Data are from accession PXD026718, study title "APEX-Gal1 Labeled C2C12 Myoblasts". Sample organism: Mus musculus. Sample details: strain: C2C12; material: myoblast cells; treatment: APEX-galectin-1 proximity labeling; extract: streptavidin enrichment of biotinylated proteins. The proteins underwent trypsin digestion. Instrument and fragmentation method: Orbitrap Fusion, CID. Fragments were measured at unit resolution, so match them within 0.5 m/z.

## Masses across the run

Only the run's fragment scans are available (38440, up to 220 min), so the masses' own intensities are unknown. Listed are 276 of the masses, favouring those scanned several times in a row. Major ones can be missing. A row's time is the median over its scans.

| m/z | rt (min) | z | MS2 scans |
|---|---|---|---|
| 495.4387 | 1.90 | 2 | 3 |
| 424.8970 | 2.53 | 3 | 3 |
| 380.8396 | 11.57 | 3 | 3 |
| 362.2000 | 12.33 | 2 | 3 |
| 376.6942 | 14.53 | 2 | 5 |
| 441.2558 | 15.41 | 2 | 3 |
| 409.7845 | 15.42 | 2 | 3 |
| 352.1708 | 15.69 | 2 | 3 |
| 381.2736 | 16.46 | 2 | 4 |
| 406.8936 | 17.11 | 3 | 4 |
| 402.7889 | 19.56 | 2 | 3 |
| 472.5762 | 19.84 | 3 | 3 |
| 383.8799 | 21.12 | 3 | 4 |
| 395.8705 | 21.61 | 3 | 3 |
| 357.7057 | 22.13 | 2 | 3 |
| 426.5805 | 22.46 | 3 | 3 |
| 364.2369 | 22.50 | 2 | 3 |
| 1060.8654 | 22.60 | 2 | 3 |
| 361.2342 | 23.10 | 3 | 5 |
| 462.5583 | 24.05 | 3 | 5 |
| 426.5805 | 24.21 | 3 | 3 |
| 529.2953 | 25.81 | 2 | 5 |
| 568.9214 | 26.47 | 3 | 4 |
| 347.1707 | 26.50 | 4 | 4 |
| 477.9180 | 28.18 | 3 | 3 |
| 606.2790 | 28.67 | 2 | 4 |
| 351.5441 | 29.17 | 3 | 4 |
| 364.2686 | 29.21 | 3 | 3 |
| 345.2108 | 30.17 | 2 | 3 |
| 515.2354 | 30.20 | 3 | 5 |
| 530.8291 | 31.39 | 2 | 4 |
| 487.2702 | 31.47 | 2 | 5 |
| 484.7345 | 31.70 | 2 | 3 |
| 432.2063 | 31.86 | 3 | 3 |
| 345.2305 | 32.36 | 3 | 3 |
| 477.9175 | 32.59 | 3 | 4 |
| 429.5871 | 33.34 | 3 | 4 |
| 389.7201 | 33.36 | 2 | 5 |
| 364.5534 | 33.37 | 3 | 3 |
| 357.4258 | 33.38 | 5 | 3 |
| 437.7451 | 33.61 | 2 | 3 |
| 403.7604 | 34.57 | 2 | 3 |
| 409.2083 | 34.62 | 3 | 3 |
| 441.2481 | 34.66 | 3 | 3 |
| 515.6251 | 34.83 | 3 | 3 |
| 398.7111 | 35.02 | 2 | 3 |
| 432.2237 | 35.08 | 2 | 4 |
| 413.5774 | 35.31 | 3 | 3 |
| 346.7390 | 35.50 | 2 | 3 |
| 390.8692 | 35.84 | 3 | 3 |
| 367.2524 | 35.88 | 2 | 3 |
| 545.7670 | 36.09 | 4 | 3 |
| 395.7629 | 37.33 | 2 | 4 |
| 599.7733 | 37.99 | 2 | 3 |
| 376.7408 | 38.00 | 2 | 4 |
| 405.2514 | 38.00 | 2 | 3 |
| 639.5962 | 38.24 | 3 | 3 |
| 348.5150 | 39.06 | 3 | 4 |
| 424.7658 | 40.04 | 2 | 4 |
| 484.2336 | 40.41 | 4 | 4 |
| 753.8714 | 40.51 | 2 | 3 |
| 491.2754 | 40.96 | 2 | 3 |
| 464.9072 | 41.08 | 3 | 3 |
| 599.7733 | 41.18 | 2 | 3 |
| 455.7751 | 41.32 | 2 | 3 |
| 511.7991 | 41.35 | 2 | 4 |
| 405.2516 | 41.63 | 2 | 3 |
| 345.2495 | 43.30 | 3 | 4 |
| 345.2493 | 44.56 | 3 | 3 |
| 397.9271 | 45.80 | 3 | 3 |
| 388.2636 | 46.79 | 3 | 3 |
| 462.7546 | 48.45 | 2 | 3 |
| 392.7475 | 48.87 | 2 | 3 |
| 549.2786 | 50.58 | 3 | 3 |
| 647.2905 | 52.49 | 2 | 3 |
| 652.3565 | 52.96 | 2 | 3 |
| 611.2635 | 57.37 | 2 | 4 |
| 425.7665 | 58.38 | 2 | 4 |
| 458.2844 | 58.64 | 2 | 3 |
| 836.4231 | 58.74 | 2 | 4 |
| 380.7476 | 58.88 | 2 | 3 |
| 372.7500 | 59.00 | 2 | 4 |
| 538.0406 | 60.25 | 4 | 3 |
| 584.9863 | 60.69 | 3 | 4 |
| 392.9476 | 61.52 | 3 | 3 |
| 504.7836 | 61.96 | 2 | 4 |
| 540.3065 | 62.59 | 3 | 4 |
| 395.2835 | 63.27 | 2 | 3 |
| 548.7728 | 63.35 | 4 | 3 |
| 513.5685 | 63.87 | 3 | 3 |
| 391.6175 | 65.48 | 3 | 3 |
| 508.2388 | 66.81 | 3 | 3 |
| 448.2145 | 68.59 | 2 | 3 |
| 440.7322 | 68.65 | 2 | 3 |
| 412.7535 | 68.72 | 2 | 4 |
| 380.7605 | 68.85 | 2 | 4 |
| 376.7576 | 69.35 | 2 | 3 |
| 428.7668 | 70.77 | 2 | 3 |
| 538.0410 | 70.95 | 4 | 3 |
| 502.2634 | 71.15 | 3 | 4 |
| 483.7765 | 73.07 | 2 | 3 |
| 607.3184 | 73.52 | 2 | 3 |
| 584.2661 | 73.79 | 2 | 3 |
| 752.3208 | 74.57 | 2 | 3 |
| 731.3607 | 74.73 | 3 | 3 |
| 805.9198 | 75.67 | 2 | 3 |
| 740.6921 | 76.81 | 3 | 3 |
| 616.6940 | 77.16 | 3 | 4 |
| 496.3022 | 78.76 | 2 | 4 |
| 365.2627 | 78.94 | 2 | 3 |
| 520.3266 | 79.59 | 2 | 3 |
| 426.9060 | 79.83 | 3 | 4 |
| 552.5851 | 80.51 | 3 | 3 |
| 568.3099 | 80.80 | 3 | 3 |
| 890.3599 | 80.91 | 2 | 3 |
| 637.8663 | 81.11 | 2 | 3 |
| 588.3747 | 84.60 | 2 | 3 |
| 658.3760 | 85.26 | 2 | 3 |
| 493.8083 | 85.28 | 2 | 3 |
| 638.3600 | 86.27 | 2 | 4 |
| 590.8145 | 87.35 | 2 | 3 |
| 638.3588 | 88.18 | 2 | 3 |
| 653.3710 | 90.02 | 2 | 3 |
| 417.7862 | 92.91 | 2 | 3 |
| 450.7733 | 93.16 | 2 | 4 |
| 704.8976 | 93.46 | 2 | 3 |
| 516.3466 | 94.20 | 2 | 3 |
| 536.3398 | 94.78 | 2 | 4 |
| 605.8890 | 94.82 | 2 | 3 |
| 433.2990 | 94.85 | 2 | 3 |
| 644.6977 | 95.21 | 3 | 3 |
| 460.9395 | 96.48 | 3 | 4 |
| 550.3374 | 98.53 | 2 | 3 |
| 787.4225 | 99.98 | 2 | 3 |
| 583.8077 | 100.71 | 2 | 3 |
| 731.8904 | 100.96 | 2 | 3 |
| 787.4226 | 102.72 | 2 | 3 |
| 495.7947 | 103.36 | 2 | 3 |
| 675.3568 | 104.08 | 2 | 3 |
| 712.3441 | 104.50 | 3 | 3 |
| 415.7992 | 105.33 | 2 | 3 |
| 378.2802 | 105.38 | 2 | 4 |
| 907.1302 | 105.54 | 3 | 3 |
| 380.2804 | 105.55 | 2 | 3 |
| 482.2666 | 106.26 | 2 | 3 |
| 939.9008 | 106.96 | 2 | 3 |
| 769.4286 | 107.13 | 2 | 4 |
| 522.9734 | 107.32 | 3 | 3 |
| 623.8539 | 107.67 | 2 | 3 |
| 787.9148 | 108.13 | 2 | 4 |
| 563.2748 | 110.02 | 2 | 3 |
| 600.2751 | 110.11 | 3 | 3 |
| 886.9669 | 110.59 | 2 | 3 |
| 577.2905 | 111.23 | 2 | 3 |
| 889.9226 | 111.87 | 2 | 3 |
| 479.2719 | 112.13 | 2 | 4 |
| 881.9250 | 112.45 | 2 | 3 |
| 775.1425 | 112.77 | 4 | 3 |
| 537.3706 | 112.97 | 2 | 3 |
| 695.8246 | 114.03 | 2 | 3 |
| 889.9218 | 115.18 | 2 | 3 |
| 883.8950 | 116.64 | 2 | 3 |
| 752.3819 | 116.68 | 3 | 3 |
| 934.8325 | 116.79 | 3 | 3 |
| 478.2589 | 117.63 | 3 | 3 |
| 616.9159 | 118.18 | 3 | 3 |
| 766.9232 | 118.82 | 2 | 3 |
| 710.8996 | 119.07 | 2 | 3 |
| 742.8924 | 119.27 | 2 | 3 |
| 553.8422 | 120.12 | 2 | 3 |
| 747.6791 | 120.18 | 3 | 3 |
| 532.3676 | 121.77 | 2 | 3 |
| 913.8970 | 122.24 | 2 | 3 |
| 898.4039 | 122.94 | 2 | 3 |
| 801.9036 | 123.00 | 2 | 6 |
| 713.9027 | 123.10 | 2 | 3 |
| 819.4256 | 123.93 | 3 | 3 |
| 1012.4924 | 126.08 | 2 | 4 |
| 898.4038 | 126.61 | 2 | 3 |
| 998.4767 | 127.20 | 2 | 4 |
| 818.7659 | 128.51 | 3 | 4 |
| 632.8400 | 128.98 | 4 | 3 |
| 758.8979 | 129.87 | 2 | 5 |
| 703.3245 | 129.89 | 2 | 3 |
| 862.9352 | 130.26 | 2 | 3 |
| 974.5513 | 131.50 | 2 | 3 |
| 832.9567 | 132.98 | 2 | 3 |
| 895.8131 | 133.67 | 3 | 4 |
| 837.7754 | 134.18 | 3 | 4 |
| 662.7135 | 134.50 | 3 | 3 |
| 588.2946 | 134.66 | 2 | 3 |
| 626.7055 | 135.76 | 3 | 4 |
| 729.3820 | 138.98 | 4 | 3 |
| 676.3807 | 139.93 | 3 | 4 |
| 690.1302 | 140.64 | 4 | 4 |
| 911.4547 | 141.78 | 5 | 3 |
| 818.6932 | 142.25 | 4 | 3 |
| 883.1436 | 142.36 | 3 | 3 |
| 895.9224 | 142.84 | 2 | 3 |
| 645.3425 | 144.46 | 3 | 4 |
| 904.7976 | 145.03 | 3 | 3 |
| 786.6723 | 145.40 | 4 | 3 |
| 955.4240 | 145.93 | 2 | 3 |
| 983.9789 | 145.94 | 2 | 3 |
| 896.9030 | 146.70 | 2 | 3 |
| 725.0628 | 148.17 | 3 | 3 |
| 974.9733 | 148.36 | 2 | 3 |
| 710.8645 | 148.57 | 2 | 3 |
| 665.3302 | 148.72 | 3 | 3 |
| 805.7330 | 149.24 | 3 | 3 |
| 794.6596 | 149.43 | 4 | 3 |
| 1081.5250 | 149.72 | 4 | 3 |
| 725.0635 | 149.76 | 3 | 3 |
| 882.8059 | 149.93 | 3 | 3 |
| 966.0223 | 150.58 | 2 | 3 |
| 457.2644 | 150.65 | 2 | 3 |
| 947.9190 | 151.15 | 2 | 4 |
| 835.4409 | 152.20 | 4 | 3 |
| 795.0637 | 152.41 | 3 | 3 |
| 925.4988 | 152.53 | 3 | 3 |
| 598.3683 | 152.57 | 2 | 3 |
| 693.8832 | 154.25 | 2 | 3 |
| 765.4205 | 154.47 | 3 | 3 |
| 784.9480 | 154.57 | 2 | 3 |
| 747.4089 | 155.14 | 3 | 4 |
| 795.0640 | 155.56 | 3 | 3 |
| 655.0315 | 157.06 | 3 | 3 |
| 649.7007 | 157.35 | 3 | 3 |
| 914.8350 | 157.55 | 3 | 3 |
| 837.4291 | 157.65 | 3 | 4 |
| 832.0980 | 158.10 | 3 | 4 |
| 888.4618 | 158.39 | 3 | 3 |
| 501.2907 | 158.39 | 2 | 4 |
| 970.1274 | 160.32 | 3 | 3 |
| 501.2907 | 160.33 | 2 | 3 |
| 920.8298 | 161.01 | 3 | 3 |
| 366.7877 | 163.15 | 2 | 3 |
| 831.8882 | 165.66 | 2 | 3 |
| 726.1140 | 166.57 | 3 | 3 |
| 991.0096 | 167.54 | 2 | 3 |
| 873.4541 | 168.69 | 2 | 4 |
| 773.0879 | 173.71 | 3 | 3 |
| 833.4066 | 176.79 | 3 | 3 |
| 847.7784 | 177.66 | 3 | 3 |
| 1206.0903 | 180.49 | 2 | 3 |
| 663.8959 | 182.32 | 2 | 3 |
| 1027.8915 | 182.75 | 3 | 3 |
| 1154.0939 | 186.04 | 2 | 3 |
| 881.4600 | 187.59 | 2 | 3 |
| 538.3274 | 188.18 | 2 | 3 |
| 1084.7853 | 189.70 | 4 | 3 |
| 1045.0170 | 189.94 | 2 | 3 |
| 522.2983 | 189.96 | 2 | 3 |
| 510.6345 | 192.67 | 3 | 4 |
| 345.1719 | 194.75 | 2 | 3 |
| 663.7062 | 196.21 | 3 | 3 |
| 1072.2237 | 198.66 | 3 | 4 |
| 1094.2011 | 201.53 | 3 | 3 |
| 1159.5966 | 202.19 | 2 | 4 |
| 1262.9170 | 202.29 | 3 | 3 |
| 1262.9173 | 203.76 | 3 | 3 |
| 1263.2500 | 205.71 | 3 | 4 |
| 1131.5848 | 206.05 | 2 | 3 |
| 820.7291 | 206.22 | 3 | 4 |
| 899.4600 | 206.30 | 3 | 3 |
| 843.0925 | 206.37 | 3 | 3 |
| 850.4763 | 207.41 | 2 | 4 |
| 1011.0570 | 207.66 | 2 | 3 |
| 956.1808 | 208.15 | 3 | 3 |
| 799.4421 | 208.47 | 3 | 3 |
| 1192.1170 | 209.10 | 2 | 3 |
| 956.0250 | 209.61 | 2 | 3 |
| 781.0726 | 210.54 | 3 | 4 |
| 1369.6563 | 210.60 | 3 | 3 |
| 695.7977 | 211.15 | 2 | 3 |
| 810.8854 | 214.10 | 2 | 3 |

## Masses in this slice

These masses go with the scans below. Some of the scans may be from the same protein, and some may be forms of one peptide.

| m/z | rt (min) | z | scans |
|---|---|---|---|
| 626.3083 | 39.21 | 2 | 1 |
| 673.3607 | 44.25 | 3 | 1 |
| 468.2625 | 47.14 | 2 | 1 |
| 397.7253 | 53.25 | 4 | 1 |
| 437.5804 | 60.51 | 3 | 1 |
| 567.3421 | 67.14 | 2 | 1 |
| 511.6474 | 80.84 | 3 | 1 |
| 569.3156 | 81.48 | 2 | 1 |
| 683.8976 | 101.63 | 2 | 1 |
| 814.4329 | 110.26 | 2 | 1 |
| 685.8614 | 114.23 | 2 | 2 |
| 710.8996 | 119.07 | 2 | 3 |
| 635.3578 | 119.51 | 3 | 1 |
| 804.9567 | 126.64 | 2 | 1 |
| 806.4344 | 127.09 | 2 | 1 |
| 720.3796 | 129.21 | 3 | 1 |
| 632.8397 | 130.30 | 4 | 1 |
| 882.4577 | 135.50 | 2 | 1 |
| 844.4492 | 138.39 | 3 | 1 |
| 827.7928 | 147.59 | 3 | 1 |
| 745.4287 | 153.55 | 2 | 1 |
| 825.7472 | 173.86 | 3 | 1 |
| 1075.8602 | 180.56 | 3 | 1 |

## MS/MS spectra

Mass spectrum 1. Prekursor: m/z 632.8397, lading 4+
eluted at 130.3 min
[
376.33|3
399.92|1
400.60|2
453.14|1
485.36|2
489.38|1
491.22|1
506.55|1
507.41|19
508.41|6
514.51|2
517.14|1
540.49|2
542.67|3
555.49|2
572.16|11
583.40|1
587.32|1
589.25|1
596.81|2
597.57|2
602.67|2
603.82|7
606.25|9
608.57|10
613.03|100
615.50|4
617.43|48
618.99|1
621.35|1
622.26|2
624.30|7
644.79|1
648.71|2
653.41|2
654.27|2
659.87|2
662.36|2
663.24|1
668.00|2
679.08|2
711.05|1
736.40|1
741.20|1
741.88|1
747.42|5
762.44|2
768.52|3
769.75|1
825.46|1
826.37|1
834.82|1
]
Candidates: {"IITHPNFNGNTLDNDIM[Oxidation]LIK[TMT6plex]": "uncertain"}
Fragment ions: 376.33 y1, 603.82 y8^2

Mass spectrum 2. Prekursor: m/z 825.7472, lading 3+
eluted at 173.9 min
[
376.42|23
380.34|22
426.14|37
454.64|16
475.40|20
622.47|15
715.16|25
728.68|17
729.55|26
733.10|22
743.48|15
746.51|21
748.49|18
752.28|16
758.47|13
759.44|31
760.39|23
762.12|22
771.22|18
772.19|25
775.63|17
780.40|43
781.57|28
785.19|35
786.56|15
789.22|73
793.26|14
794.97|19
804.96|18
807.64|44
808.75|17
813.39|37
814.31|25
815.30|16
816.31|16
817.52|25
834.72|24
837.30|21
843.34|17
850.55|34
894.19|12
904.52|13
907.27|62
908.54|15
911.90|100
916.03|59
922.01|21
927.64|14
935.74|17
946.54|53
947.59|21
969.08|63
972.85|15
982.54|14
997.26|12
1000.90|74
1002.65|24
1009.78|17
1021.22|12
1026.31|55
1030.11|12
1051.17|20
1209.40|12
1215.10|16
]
Candidates: {"FC[Carbamidomethyl]VSDTENNLGFALGPMFVK[TMT6plex]": "favoured"}
Fragment ions: 376.42 y1, 475.40 y2, 622.47 y3, 728.68 b13^2, 762.12 y12^2, 785.19 b14^2, 813.39 b15^2, 850.55 y5, 907.27 y6, 927.64 b17^2, 1000.90 b18^2, 1002.65 y7-H2O

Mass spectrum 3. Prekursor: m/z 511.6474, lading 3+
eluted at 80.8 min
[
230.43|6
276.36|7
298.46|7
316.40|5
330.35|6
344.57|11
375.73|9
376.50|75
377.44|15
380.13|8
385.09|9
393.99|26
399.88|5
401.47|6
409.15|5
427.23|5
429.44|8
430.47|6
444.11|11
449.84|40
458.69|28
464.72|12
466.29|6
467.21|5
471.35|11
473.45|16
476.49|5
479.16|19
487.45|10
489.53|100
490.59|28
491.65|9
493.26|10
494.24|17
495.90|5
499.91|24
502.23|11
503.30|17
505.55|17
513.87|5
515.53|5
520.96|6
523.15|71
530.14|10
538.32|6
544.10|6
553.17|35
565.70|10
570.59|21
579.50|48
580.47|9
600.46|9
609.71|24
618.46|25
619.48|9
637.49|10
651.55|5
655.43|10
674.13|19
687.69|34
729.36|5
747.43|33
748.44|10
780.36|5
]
Candidates: {"VSELK[TMT6plex]EELK[TMT6plex]": "secure"}
Fragment ions: 316.40 b3, 376.50 y1, 377.44 y1 13C, 393.99 b5^2, 429.44 b4, 458.69 b6^2, 471.35 y2-H2O, 489.53 y2, 490.59 y2 13C, 523.15 b7^2, 553.17 y5^2, 570.59 b8-H2O^2, 579.50 b8^2, 600.46 y3-H2O or y6-H2O^2, 609.71 y6^2, 618.46 y3, 619.48 y3 13C, 674.13 y7^2, 747.43 y4, 748.44 y4 13C

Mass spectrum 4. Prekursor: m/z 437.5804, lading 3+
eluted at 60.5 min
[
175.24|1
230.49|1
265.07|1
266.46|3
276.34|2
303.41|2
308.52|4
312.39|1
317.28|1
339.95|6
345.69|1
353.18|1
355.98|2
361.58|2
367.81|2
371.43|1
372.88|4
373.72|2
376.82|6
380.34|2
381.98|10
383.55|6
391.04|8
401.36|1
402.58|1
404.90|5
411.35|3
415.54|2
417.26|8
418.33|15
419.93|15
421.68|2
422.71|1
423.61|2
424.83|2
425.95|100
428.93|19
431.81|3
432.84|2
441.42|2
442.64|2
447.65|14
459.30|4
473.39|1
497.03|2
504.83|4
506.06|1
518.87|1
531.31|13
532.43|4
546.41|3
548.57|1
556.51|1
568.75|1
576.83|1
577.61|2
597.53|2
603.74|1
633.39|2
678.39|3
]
Candidates: {"K[TMT6plex]TSSFLDQR": "favoured"}
Fragment ions: 339.95 y5^2, 381.98 b5-H2O^2, 391.04 b5^2, 418.33 y3, 441.42 b2-H2O, 447.65 b6^2, 459.30 b2, 504.83 b7^2, 531.31 y4, 532.43 y4 13C, 546.41 b3, 633.39 b4, 678.39 y5

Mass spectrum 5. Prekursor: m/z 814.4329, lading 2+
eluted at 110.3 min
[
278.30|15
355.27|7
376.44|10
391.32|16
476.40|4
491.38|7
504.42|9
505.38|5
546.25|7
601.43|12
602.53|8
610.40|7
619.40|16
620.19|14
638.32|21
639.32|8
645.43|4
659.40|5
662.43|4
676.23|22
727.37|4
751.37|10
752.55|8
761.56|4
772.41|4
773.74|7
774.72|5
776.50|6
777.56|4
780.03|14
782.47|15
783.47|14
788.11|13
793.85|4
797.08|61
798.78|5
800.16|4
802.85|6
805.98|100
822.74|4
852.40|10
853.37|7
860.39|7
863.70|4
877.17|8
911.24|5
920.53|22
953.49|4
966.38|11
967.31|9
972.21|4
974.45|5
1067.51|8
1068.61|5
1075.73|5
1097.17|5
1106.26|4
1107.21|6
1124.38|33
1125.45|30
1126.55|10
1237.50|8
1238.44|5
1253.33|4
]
Candidates: {"YNILGTNTIM[Oxidation]DK[TMT6plex]": "secure"}
Fragment ions: 278.30 b2, 376.44 y1, 391.32 b3, 476.40 a4, 491.38 y2, 504.42 b4, 619.40 y9^2, 638.32 y3, 639.32 y3 13C, 645.43 b6-NH3, 662.43 b6, 676.23 y10^2, 751.37 y4, 776.50 b7, 852.40 y5, 853.37 y5 13C, 860.39 b8-NH3, 966.38 y6, 1067.51 y7, 1068.61 y7 13C, 1124.38 y8

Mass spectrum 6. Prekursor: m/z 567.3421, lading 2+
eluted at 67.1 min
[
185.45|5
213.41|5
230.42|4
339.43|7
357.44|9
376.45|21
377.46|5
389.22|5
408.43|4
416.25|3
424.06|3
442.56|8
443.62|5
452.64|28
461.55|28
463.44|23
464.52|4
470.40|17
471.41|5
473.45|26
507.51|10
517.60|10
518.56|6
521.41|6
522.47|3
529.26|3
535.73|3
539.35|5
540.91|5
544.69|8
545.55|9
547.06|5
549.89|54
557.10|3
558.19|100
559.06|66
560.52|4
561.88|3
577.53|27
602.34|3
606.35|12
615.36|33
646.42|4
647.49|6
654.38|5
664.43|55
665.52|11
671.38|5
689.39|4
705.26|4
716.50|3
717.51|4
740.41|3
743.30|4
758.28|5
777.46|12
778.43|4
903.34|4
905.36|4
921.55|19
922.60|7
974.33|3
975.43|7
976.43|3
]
Candidates: {"VIGSLSNSK[TMT6plex]": "secure"}
Fragment ions: 213.41 b2, 339.43 b4-H2O, 357.44 b4, 376.45 y1, 377.46 y1 13C, 452.64 y7-H2O^2 or b5-H2O, 461.55 y7^2, 463.44 y2, 464.52 y2 13C, 470.40 b5, 471.41 b5 13C, 539.35 b6-H2O, 558.19 precursor-H2O^2, 560.52 y3-NH3, 577.53 y3, 646.42 y4-H2O, 647.49 y4-NH3, 654.38 b7-NH3, 664.43 y4, 665.52 y4 13C, 671.38 b7, 740.41 b8-H2O, 777.46 y5, 778.43 y5 13C, 921.55 y7, 922.60 y7 13C

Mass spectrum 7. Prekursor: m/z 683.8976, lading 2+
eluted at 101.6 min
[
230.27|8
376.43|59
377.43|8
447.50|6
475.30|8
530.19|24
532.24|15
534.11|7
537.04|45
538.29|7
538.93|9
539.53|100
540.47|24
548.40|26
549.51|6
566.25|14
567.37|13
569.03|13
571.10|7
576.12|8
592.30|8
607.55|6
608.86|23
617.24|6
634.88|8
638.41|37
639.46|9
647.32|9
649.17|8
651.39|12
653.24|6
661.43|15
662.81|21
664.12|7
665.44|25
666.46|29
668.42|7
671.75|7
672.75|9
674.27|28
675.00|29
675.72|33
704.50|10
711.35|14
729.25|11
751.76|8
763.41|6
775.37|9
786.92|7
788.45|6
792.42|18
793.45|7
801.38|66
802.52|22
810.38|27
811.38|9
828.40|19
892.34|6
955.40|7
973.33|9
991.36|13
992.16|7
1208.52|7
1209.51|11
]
Candidates: {"[TMT6plex]-AYQNWVK[TMT6plex]": "probable"}
Fragment ions: 376.43 y1, 377.43 y1 13C, 475.30 y2, 592.30 b3, 661.43 y3, 675.00 precursor-H2O^2, 675.72 precursor-NH3^2, 775.37 y4, 892.34 b5, 991.36 b6, 992.16 b6 13C

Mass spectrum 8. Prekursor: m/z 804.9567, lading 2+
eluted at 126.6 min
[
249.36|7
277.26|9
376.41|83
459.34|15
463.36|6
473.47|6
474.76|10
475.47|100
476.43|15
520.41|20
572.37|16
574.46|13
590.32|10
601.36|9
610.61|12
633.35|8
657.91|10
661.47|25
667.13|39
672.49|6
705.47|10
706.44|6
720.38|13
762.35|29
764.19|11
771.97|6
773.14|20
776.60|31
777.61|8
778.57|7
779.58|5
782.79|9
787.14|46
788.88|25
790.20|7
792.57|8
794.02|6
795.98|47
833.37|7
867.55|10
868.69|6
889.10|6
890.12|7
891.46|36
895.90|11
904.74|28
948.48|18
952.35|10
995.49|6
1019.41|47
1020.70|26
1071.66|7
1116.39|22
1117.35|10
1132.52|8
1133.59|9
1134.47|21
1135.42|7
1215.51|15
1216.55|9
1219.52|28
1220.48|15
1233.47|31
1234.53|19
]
Candidates: {"YIISLDQDSVVK[TMT6plex]": "secure"}
Fragment ions: 249.36 a2, 277.26 b2, 376.41 y1, 459.34 b4-H2O, 475.47 y2, 476.43 y2 13C, 572.37 b5-H2O, 574.46 y3, 590.32 b5, 610.61 y9^2, 661.47 y4, 667.13 y10^2, 705.47 b6, 776.60 y5, 777.61 y5 13C, 795.98 precursor-H2O^2, 833.37 b7, 904.74 y6, 948.48 b8, 1019.41 y7, 1132.52 y8, 1134.47 b10, 1135.42 b10 13C, 1215.51 b11-H2O, 1216.55 b11-H2O 13C, 1219.52 y9, 1220.48 y9 13C, 1233.47 b11, 1234.53 b11 13C

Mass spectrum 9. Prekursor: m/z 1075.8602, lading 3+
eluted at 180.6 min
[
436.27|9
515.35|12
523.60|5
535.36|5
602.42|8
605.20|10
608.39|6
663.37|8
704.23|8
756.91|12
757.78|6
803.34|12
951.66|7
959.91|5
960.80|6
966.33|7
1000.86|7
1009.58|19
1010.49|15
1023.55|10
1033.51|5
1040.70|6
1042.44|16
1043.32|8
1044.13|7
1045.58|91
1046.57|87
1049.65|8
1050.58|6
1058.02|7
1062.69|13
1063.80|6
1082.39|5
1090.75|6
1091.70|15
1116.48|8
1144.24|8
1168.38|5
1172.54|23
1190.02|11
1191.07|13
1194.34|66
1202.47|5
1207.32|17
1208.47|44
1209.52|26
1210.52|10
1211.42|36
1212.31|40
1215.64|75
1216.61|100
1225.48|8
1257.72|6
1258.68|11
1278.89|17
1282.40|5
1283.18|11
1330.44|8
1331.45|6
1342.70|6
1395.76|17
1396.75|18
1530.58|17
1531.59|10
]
Candidates: {"[TMT6plex]-ATLDEEDLVDSLSEGDVYPN[Deamidated]GLQVNFR": "probable"}
Fragment ions: 436.27 y3, 515.35 b3, 535.36 y4, 602.42 a4, 663.37 y5, 959.91 b16^2, 1009.58 b17^2, 1045.58 y9, 1116.48 b8, 1208.47 y10, 1209.52 y10 13C, 1215.64 b9, 1216.61 b21-H2O^2, 1282.40 b22^2, 1395.76 b24^2

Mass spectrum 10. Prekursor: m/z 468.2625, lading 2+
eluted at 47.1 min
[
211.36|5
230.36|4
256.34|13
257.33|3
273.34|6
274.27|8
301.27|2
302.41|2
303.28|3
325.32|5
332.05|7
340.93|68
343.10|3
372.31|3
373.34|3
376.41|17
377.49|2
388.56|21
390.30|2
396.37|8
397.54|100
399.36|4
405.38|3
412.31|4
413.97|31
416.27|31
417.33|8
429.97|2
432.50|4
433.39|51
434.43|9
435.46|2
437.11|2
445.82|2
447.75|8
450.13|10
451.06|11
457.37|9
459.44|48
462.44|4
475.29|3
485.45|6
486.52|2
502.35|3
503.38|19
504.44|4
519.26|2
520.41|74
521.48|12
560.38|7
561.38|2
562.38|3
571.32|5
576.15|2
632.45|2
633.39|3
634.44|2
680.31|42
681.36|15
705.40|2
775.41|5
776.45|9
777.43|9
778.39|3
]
Candidates: {"AAIC[Carbamidomethyl]SGK[TMT6plex]": "secure"}
Fragment ions: 256.34 b3, 340.93 y4^2, 376.41 y1, 377.49 y1 13C, 388.56 y5-H2O^2, 397.54 y5^2, 416.27 b4, 417.33 b4 13C, 433.39 y2, 434.43 y2 13C, 459.44 precursor-H2O^2, 475.29 a5, 503.38 b5, 504.44 b5 13C, 520.41 y3, 521.48 y3 13C, 560.38 b6, 561.38 b6 13C, 680.31 y4, 681.36 y4 13C, 776.45 y5-NH3

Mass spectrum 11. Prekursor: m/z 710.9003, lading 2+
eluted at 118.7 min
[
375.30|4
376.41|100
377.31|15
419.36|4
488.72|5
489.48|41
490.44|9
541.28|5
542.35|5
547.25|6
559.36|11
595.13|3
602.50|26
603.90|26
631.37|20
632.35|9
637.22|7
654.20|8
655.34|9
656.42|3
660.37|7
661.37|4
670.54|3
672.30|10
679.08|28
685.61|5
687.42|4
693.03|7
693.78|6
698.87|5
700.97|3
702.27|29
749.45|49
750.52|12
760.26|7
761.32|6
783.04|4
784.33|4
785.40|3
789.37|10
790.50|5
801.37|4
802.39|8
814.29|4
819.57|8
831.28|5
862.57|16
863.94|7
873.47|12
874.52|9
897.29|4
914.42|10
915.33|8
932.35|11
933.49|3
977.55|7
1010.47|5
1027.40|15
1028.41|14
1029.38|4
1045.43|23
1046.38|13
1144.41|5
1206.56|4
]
Candidates: {"TLDNDIM[Oxidation]LIK[TMT6plex]": "secure"}
Fragment ions: 376.41 y1, 377.31 y1 13C, 489.48 y2 or y6^2, 541.28 b5-H2O, 559.36 b5, 602.50 y3, 603.90 y8^2, 654.20 b6-H2O, 655.34 b6-NH3, 656.42 b6-NH3 13C, 660.37 y9^2, 672.30 b6, 749.45 y4, 750.52 y4 13C, 801.37 b7-H2O, 802.39 b7-NH3, 819.57 b7, 862.57 y5, 914.42 b8-H2O, 932.35 b8, 933.49 b8 13C, 977.55 y6, 1027.40 b9-H2O, 1045.43 b9, 1046.38 b9 13C, 1206.56 y8

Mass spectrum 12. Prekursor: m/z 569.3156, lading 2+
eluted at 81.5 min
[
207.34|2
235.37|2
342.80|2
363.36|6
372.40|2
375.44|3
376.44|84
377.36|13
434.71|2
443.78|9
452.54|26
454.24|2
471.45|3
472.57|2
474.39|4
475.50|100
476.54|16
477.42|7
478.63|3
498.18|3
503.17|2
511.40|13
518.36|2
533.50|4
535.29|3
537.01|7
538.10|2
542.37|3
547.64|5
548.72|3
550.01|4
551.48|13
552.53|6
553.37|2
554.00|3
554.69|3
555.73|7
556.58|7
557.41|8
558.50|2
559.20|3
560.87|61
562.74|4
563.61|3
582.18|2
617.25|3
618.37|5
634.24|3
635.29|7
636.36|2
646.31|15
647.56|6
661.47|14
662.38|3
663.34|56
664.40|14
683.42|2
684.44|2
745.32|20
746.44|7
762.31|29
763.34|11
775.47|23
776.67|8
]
Against scan 7, the neutral mass is about 229.16 Da lighter. Shared peaks include that scan's y1, y2, y3 and y4. Shifted by that mass: scan 7's b5 to 663.34, b6 to 762.31.
Candidates: {"AYQNWVK[TMT6plex]": "secure"}
Fragment ions: 376.44 y1, 377.36 y1 13C, 452.54 y5^2, 475.50 y2, 476.54 y2 13C, 646.31 b5-NH3, 661.47 y3, 662.38 y3 13C, 663.34 b5, 664.40 b5 13C, 745.32 b6-NH3, 746.44 b6-NH3 13C, 762.31 b6, 763.34 b6 13C, 775.47 y4

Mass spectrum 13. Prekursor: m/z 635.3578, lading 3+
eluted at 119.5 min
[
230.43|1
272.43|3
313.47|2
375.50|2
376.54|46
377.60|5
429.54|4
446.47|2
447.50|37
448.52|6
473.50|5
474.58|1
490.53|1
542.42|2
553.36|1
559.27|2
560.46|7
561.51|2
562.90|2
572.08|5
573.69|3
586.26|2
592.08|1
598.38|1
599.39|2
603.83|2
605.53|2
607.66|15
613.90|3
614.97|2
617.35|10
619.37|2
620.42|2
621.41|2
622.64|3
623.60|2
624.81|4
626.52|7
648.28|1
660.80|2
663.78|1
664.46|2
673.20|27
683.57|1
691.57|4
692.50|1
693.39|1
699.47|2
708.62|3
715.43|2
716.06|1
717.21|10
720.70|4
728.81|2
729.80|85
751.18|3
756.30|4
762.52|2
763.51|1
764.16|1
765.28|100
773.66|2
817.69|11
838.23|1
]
Candidates: {"K[TMT6plex]SEIEYYAMLAK[TMT6plex]": "favoured", "[TMT6plex]-KSEIEYYAMLAK[TMT6plex]": "outside chance"}
Fragment ions, taking the likeliest candidate: 376.54 y1, 377.60 y1 13C, 447.50 y2, 448.52 y2 13C, 560.46 y3, 561.51 y3 13C, 572.08 b7^2, 607.66 b8^2, 673.20 b9^2, 691.57 y4, 692.50 y4 13C, 729.80 b10^2, 765.28 b11^2

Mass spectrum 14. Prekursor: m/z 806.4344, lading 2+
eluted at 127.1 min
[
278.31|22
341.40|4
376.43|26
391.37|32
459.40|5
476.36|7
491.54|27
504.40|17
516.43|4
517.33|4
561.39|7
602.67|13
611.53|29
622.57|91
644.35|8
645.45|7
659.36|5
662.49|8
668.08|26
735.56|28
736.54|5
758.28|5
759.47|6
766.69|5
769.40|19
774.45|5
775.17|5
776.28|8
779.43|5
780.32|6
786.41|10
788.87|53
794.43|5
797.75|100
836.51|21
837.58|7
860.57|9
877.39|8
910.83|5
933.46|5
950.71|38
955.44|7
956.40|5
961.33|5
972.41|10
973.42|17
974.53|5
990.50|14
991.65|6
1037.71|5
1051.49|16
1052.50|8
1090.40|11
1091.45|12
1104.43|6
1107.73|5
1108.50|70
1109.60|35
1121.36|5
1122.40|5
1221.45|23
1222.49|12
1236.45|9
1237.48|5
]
Compared with scan 5, this peptide measures about 16.00 Da lighter. Shared peaks include that scan's b2, b3, b4, b6, y1 and y2. Moved by the same mass: scan 5's y3 to 622.57, y4 to 735.56, y5 to 836.51, y6 to 950.71, y7 to 1051.49.
Candidates: {"YNILGTNTIMDK[TMT6plex]": "secure"}
Fragment ions: 278.31 b2, 376.43 y1, 391.37 b3, 476.36 a4, 491.54 y2, 504.40 b4, 561.39 b5, 602.67 y9-H2O^2, 611.53 y9^2, 622.57 y3, 644.35 b6-H2O, 662.49 b6, 668.08 y10^2, 735.56 y4, 736.54 y4 13C, 759.47 b7-NH3, 797.75 precursor-H2O^2, 836.51 y5, 837.58 y5 13C, 860.57 b8-NH3, 877.39 b8, 950.71 y6, 990.50 b9, 991.65 b9 13C, 1051.49 y7, 1052.50 y7 13C, 1108.50 y8, 1109.60 y8 13C

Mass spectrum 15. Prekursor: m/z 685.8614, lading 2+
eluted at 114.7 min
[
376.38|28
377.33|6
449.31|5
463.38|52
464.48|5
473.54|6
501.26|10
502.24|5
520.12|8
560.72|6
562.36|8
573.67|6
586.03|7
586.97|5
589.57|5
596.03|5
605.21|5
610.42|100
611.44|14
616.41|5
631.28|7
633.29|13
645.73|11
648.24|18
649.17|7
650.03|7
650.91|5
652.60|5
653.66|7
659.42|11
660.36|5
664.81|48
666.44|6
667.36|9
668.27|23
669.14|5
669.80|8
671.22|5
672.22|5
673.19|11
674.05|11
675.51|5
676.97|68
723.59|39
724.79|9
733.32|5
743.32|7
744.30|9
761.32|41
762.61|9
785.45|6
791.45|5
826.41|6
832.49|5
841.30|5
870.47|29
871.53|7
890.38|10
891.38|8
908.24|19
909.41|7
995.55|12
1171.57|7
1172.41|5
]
Candidates: {"AQDGEFIFSK[TMT6plex]": "secure"}
Fragment ions: 376.38 y1, 377.33 y1 13C, 463.38 y2, 464.48 y2 13C, 501.26 b5, 610.42 y3, 611.44 y3 13C, 631.28 b6-NH3, 648.24 b6, 649.17 b6 13C, 676.97 precursor-H2O^2, 723.59 y4, 724.79 y4 13C, 743.32 b7-H2O, 744.30 b7-NH3, 761.32 b7, 870.47 y5, 871.53 y5 13C, 890.38 b8-H2O, 908.24 b8, 909.41 b8 13C, 995.55 b9, 1171.57 y8, 1172.41 y8 13C

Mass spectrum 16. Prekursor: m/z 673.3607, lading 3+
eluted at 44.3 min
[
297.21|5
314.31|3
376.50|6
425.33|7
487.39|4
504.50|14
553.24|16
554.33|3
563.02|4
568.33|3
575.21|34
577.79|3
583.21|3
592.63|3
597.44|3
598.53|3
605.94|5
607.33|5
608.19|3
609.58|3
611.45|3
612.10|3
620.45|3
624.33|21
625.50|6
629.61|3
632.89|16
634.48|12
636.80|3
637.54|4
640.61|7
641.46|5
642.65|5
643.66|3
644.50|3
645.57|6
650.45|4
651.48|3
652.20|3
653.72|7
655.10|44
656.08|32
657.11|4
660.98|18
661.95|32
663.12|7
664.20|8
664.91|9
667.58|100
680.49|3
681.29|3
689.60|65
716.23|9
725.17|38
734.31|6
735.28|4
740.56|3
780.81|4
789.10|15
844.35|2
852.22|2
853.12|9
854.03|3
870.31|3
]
Candidates: {"QGQQQAGGDGK[TMT6plex]TEQK[TMT6plex]": "secure"}
Fragment ions: 504.50 y2, 553.24 b5-NH3, 554.33 b5-NH3 13C, 660.98 y8^2, 667.58 precursor-H2O^3, 689.60 y9^2, 725.17 y10^2, 734.31 y4, 789.10 y11^2, 853.12 y12^2, 870.31 b9

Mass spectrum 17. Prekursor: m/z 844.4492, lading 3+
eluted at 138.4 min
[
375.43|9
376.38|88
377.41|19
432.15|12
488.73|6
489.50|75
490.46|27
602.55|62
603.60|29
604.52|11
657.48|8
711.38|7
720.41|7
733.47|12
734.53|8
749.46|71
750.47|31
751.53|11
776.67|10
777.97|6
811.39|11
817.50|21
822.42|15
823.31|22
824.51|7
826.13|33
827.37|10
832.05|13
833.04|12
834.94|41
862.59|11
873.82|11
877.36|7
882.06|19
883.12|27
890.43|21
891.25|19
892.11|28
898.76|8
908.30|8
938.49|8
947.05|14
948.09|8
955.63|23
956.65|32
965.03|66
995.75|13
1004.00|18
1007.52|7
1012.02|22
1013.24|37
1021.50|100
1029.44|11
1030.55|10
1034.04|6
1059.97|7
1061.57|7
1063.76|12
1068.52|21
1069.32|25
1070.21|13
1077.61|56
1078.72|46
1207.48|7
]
Against scan 11, the neutral mass is about 1110.54 Da heavier. Recurring here: scan 11's y1, y3, y4 and y5.
Candidates: {"[TMT6plex]-THPNFNGNTLDNDIM[Oxidation]LIK[TMT6plex]": "secure"}
Fragment ions: 375.43 y4^2, 376.38 y1, 377.41 y1 13C, 432.15 y5^2, 489.50 y2, 490.46 y2 13C, 602.55 y3, 603.60 y3 13C, 711.38 y10^2, 749.46 y4, 750.47 y4 13C, 777.97 b12^2, 862.59 y5, 883.12 b14-H2O^2, 892.11 b14^2, 956.65 b15-H2O^2, 1013.24 b16-H2O^2

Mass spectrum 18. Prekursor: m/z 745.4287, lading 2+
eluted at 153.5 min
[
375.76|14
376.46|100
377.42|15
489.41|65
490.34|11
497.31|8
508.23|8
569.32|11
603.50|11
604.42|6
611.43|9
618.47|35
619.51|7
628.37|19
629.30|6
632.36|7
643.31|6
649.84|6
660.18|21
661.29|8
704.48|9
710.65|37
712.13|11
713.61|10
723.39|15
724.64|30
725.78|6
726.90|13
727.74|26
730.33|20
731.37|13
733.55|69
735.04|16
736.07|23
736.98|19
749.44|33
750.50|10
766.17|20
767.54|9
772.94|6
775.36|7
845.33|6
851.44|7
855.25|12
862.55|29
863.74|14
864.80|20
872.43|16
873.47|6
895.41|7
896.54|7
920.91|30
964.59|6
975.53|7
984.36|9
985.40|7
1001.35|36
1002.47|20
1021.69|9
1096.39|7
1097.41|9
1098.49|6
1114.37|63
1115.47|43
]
Candidates: {"NIASEIIMEIK[TMT6plex]": "secure"}
Fragment ions: 376.46 y1, 377.42 y1 13C, 489.41 y2, 490.34 y2 13C, 497.31 b5-H2O, 618.47 y3, 619.51 y3 13C, 628.37 b6, 629.30 b6 13C, 723.39 b7-H2O, 749.44 y4, 750.50 y4 13C, 862.55 y5, 863.74 y5 13C, 872.43 b8, 873.47 b8 13C, 975.53 y6

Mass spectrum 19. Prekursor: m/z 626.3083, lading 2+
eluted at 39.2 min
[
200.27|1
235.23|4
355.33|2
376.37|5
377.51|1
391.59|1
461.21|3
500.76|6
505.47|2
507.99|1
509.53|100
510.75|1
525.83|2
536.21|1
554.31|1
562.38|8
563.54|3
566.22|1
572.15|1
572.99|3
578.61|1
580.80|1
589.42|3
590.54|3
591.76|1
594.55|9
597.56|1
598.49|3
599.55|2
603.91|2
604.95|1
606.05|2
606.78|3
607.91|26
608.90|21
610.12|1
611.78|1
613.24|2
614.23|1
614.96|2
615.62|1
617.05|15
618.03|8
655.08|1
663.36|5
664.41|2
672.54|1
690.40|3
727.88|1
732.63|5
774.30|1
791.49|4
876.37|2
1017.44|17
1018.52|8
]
Candidates: {"SM[Oxidation]PEQTGEK[TMT6plex]": "secure"}
Fragment ions: 235.23 b2, 376.37 y1, 377.51 y1 13C, 461.21 b4, 509.53 y7^2, 562.38 y3, 563.54 y3 13C, 589.42 b5, 617.05 precursor-H2O^2, 663.36 y4, 664.41 y4 13C, 690.40 b6, 791.49 y5, 1017.44 y7, 1018.52 y7 13C

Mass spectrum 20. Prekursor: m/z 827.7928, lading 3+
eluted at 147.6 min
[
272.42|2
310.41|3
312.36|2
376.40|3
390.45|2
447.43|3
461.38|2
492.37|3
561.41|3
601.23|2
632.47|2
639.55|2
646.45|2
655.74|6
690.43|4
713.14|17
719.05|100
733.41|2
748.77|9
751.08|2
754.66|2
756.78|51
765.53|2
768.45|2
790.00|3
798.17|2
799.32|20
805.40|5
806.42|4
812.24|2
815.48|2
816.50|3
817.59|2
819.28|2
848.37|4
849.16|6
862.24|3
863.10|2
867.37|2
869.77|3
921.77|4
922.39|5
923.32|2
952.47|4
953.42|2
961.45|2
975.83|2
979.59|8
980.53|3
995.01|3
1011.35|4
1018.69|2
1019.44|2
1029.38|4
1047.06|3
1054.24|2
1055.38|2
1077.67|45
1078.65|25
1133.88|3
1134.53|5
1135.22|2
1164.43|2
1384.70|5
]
Candidates: {"ITLPVDFVTADK[TMT6plex]FDENAK[TMT6plex]": "secure"}
Fragment ions: 376.40 y1, 447.43 y2, 561.41 y3, 690.43 y4, 713.14 y8^2 or y15-H2O^3, 719.05 y15^3, 748.77 y9^2, 756.78 y16^3, 765.53 b12^2, 799.32 y10^2, 805.40 y5, 952.47 y6, 953.42 y6 13C, 979.59 y13^2, 1077.67 y15^2

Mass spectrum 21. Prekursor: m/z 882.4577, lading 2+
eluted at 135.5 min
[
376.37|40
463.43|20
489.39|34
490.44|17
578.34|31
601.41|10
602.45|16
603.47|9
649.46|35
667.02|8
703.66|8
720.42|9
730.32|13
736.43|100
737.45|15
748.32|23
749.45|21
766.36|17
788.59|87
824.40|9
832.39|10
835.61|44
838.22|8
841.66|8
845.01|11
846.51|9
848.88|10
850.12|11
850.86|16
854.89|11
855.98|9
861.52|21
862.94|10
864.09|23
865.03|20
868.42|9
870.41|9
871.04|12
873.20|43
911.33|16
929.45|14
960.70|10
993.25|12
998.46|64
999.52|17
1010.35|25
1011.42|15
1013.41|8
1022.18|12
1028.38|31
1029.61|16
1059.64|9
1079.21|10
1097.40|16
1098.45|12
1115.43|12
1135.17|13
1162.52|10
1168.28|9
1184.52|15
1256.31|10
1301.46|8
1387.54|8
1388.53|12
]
Candidates: {"TSPFFSVYVSADSK[TMT6plex]": "secure"}
Fragment ions: 376.37 y1, 463.43 y2, 578.34 y3, 649.46 y4, 736.43 y5, 737.45 y5 13C, 748.32 b7-H2O, 766.36 b7, 788.59 y12^2, 835.61 y6, 873.20 precursor-H2O^2, 911.33 b8-H2O, 929.45 b8, 998.46 y7, 999.52 y7 13C, 1028.38 b9, 1097.40 b10-H2O or y8, 1115.43 b10, 1184.52 y9, 1301.46 b12, 1388.53 b13

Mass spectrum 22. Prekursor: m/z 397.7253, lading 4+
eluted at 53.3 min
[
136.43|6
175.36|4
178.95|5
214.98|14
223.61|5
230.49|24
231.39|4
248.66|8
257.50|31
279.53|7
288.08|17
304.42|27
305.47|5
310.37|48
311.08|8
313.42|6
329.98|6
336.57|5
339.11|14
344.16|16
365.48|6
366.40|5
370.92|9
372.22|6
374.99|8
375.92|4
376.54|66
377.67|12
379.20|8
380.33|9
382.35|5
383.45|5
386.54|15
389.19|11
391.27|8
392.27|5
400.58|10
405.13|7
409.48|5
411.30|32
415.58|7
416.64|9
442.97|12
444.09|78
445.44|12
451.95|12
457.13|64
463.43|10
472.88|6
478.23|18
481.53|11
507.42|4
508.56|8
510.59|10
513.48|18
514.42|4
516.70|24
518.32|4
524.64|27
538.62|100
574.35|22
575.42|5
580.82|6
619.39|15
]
Candidates: {"RRDEELIYHK[TMT6plex]": "secure"}
Fragment ions: 257.50 y2^2, 376.54 y1, 377.67 y1 13C, 411.30 b3-NH3, 451.95 y5^2, 457.13 b7^2, 478.23 y9^3, 513.48 y2, 514.42 y2 13C, 516.70 y6^2, 538.62 b8^2, 580.82 y7^2

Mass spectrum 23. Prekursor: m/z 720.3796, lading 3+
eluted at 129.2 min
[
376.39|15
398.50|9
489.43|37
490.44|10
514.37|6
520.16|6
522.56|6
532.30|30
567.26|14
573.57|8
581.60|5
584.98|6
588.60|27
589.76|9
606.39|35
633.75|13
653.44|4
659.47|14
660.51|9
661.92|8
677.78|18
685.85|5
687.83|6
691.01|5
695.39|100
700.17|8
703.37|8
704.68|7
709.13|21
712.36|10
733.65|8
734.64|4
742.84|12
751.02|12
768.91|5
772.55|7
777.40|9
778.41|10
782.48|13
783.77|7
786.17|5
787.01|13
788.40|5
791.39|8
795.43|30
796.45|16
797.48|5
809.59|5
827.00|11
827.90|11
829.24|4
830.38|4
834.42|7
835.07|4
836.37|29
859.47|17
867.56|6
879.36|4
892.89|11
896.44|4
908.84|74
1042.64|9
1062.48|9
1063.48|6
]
Candidates: {"WGTFSNLWEHNQAVIK[TMT6plex]": "secure"}
Fragment ions: 376.39 y1, 489.43 y2, 490.44 y2 13C, 588.60 y3, 589.76 y3 13C, 659.47 y4, 677.78 y9^2 or b11-H2O^2, 751.02 b12^2, 777.40 b13-H2O^2, 788.40 b7-H2O, 827.00 b14-H2O^2, 836.37 b14^2, 892.89 b15^2

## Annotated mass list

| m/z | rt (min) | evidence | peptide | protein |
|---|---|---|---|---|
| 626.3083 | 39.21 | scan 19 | SM[Oxidation]PEQTGEK[TMT6plex] | Rpl30 |
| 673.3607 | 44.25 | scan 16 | QGQQQAGGDGK[TMT6plex]TEQK[TMT6plex] | Hnrnpu |
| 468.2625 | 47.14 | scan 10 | AAIC[Carbamidomethyl]SGK[TMT6plex] | Gapdh |
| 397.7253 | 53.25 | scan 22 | RRDEELIYHK[TMT6plex] | Ece1 |
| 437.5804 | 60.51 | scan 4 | K[TMT6plex]TSSFLDQR (uncertain) | Ece1, if the peptide is right |
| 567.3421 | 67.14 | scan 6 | VIGSLSNSK[TMT6plex] | Ece1 |
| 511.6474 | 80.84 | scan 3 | VSELK[TMT6plex]EELK[TMT6plex] | Hnrnpu |
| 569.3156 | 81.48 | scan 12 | AYQNWVK[TMT6plex] | Ece1 |
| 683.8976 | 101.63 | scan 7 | [TMT6plex]-AYQNWVK[TMT6plex] | Ece1 |
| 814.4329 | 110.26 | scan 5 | YNILGTNTIM[Oxidation]DK[TMT6plex] | Hnrnpu |
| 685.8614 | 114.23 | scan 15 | AQDGEFIFSK[TMT6plex] | Ptgfrn |
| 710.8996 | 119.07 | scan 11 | TLDNDIM[Oxidation]LIK[TMT6plex] | Trypsin (P00761) of Sus scrofa, a contaminant |
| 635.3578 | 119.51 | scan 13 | K[TMT6plex]SEIEYYAMLAK[TMT6plex] (uncertain) | Rpl30, if the peptide is right |
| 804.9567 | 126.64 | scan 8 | YIISLDQDSVVK[TMT6plex] | Ptgfrn |
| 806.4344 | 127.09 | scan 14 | YNILGTNTIMDK[TMT6plex] | Hnrnpu |
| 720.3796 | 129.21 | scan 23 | WGTFSNLWEHNQAVIK[TMT6plex] | Ece1 |
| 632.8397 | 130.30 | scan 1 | IITHPNFNGNTLDNDIM[Oxidation]LIK[TMT6plex] (only a guess) | Trypsin (P00761) of Sus scrofa, a contaminant, if the peptide is right |
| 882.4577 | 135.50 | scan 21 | TSPFFSVYVSADSK[TMT6plex] | Ece1 |
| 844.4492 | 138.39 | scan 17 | [TMT6plex]-THPNFNGNTLDNDIM[Oxidation]LIK[TMT6plex] | Trypsin (P00761) of Sus scrofa, a contaminant |
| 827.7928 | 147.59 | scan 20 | ITLPVDFVTADK[TMT6plex]FDENAK[TMT6plex] | Pgk1 |
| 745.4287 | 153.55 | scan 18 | NIASEIIMEIK[TMT6plex] | Ece1 |
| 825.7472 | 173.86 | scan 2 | FC[Carbamidomethyl]VSDTENNLGFALGPMFVK[TMT6plex] (uncertain) | Ece1, if the peptide is right |
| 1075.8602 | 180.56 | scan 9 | [TMT6plex]-ATLDEEDLVDSLSEGDVYPN[Deamidated]GLQVNFR | Ece1 |

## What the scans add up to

- Scans 3, 5, 14 and 16: 3 peptides of Heterogeneous nuclear ribonucleoprotein U (Hnrnpu, Q8VEK3). These scans cover residues 13-21, 200-214 and 501-512 of its 800 residues.
- Scans 6, 7, 9, 12, 18, 21, 22 and 23: 7 peptides of Endothelin-converting enzyme 1 (Ece1, Q4PZA2). These scans cover residues 23-49, 145-160, 232-245, 323-332, 461-471, 680-686 and 738-746 of its 769 residues. Scans 2 and 4 may belong here too.
- Scans 8 and 15: 2 peptides of Prostaglandin F2 receptor negative regulator (Ptgfrn, Q9WV91). These scans cover residues 483-492 and 604-615 of its 879 residues.
- Scans 11 and 17: 2 peptides of Trypsin (P00761, Sus scrofa), a common contaminant. These scans cover residues 80-97 of its 231 residues. Scan 1 may belong here too.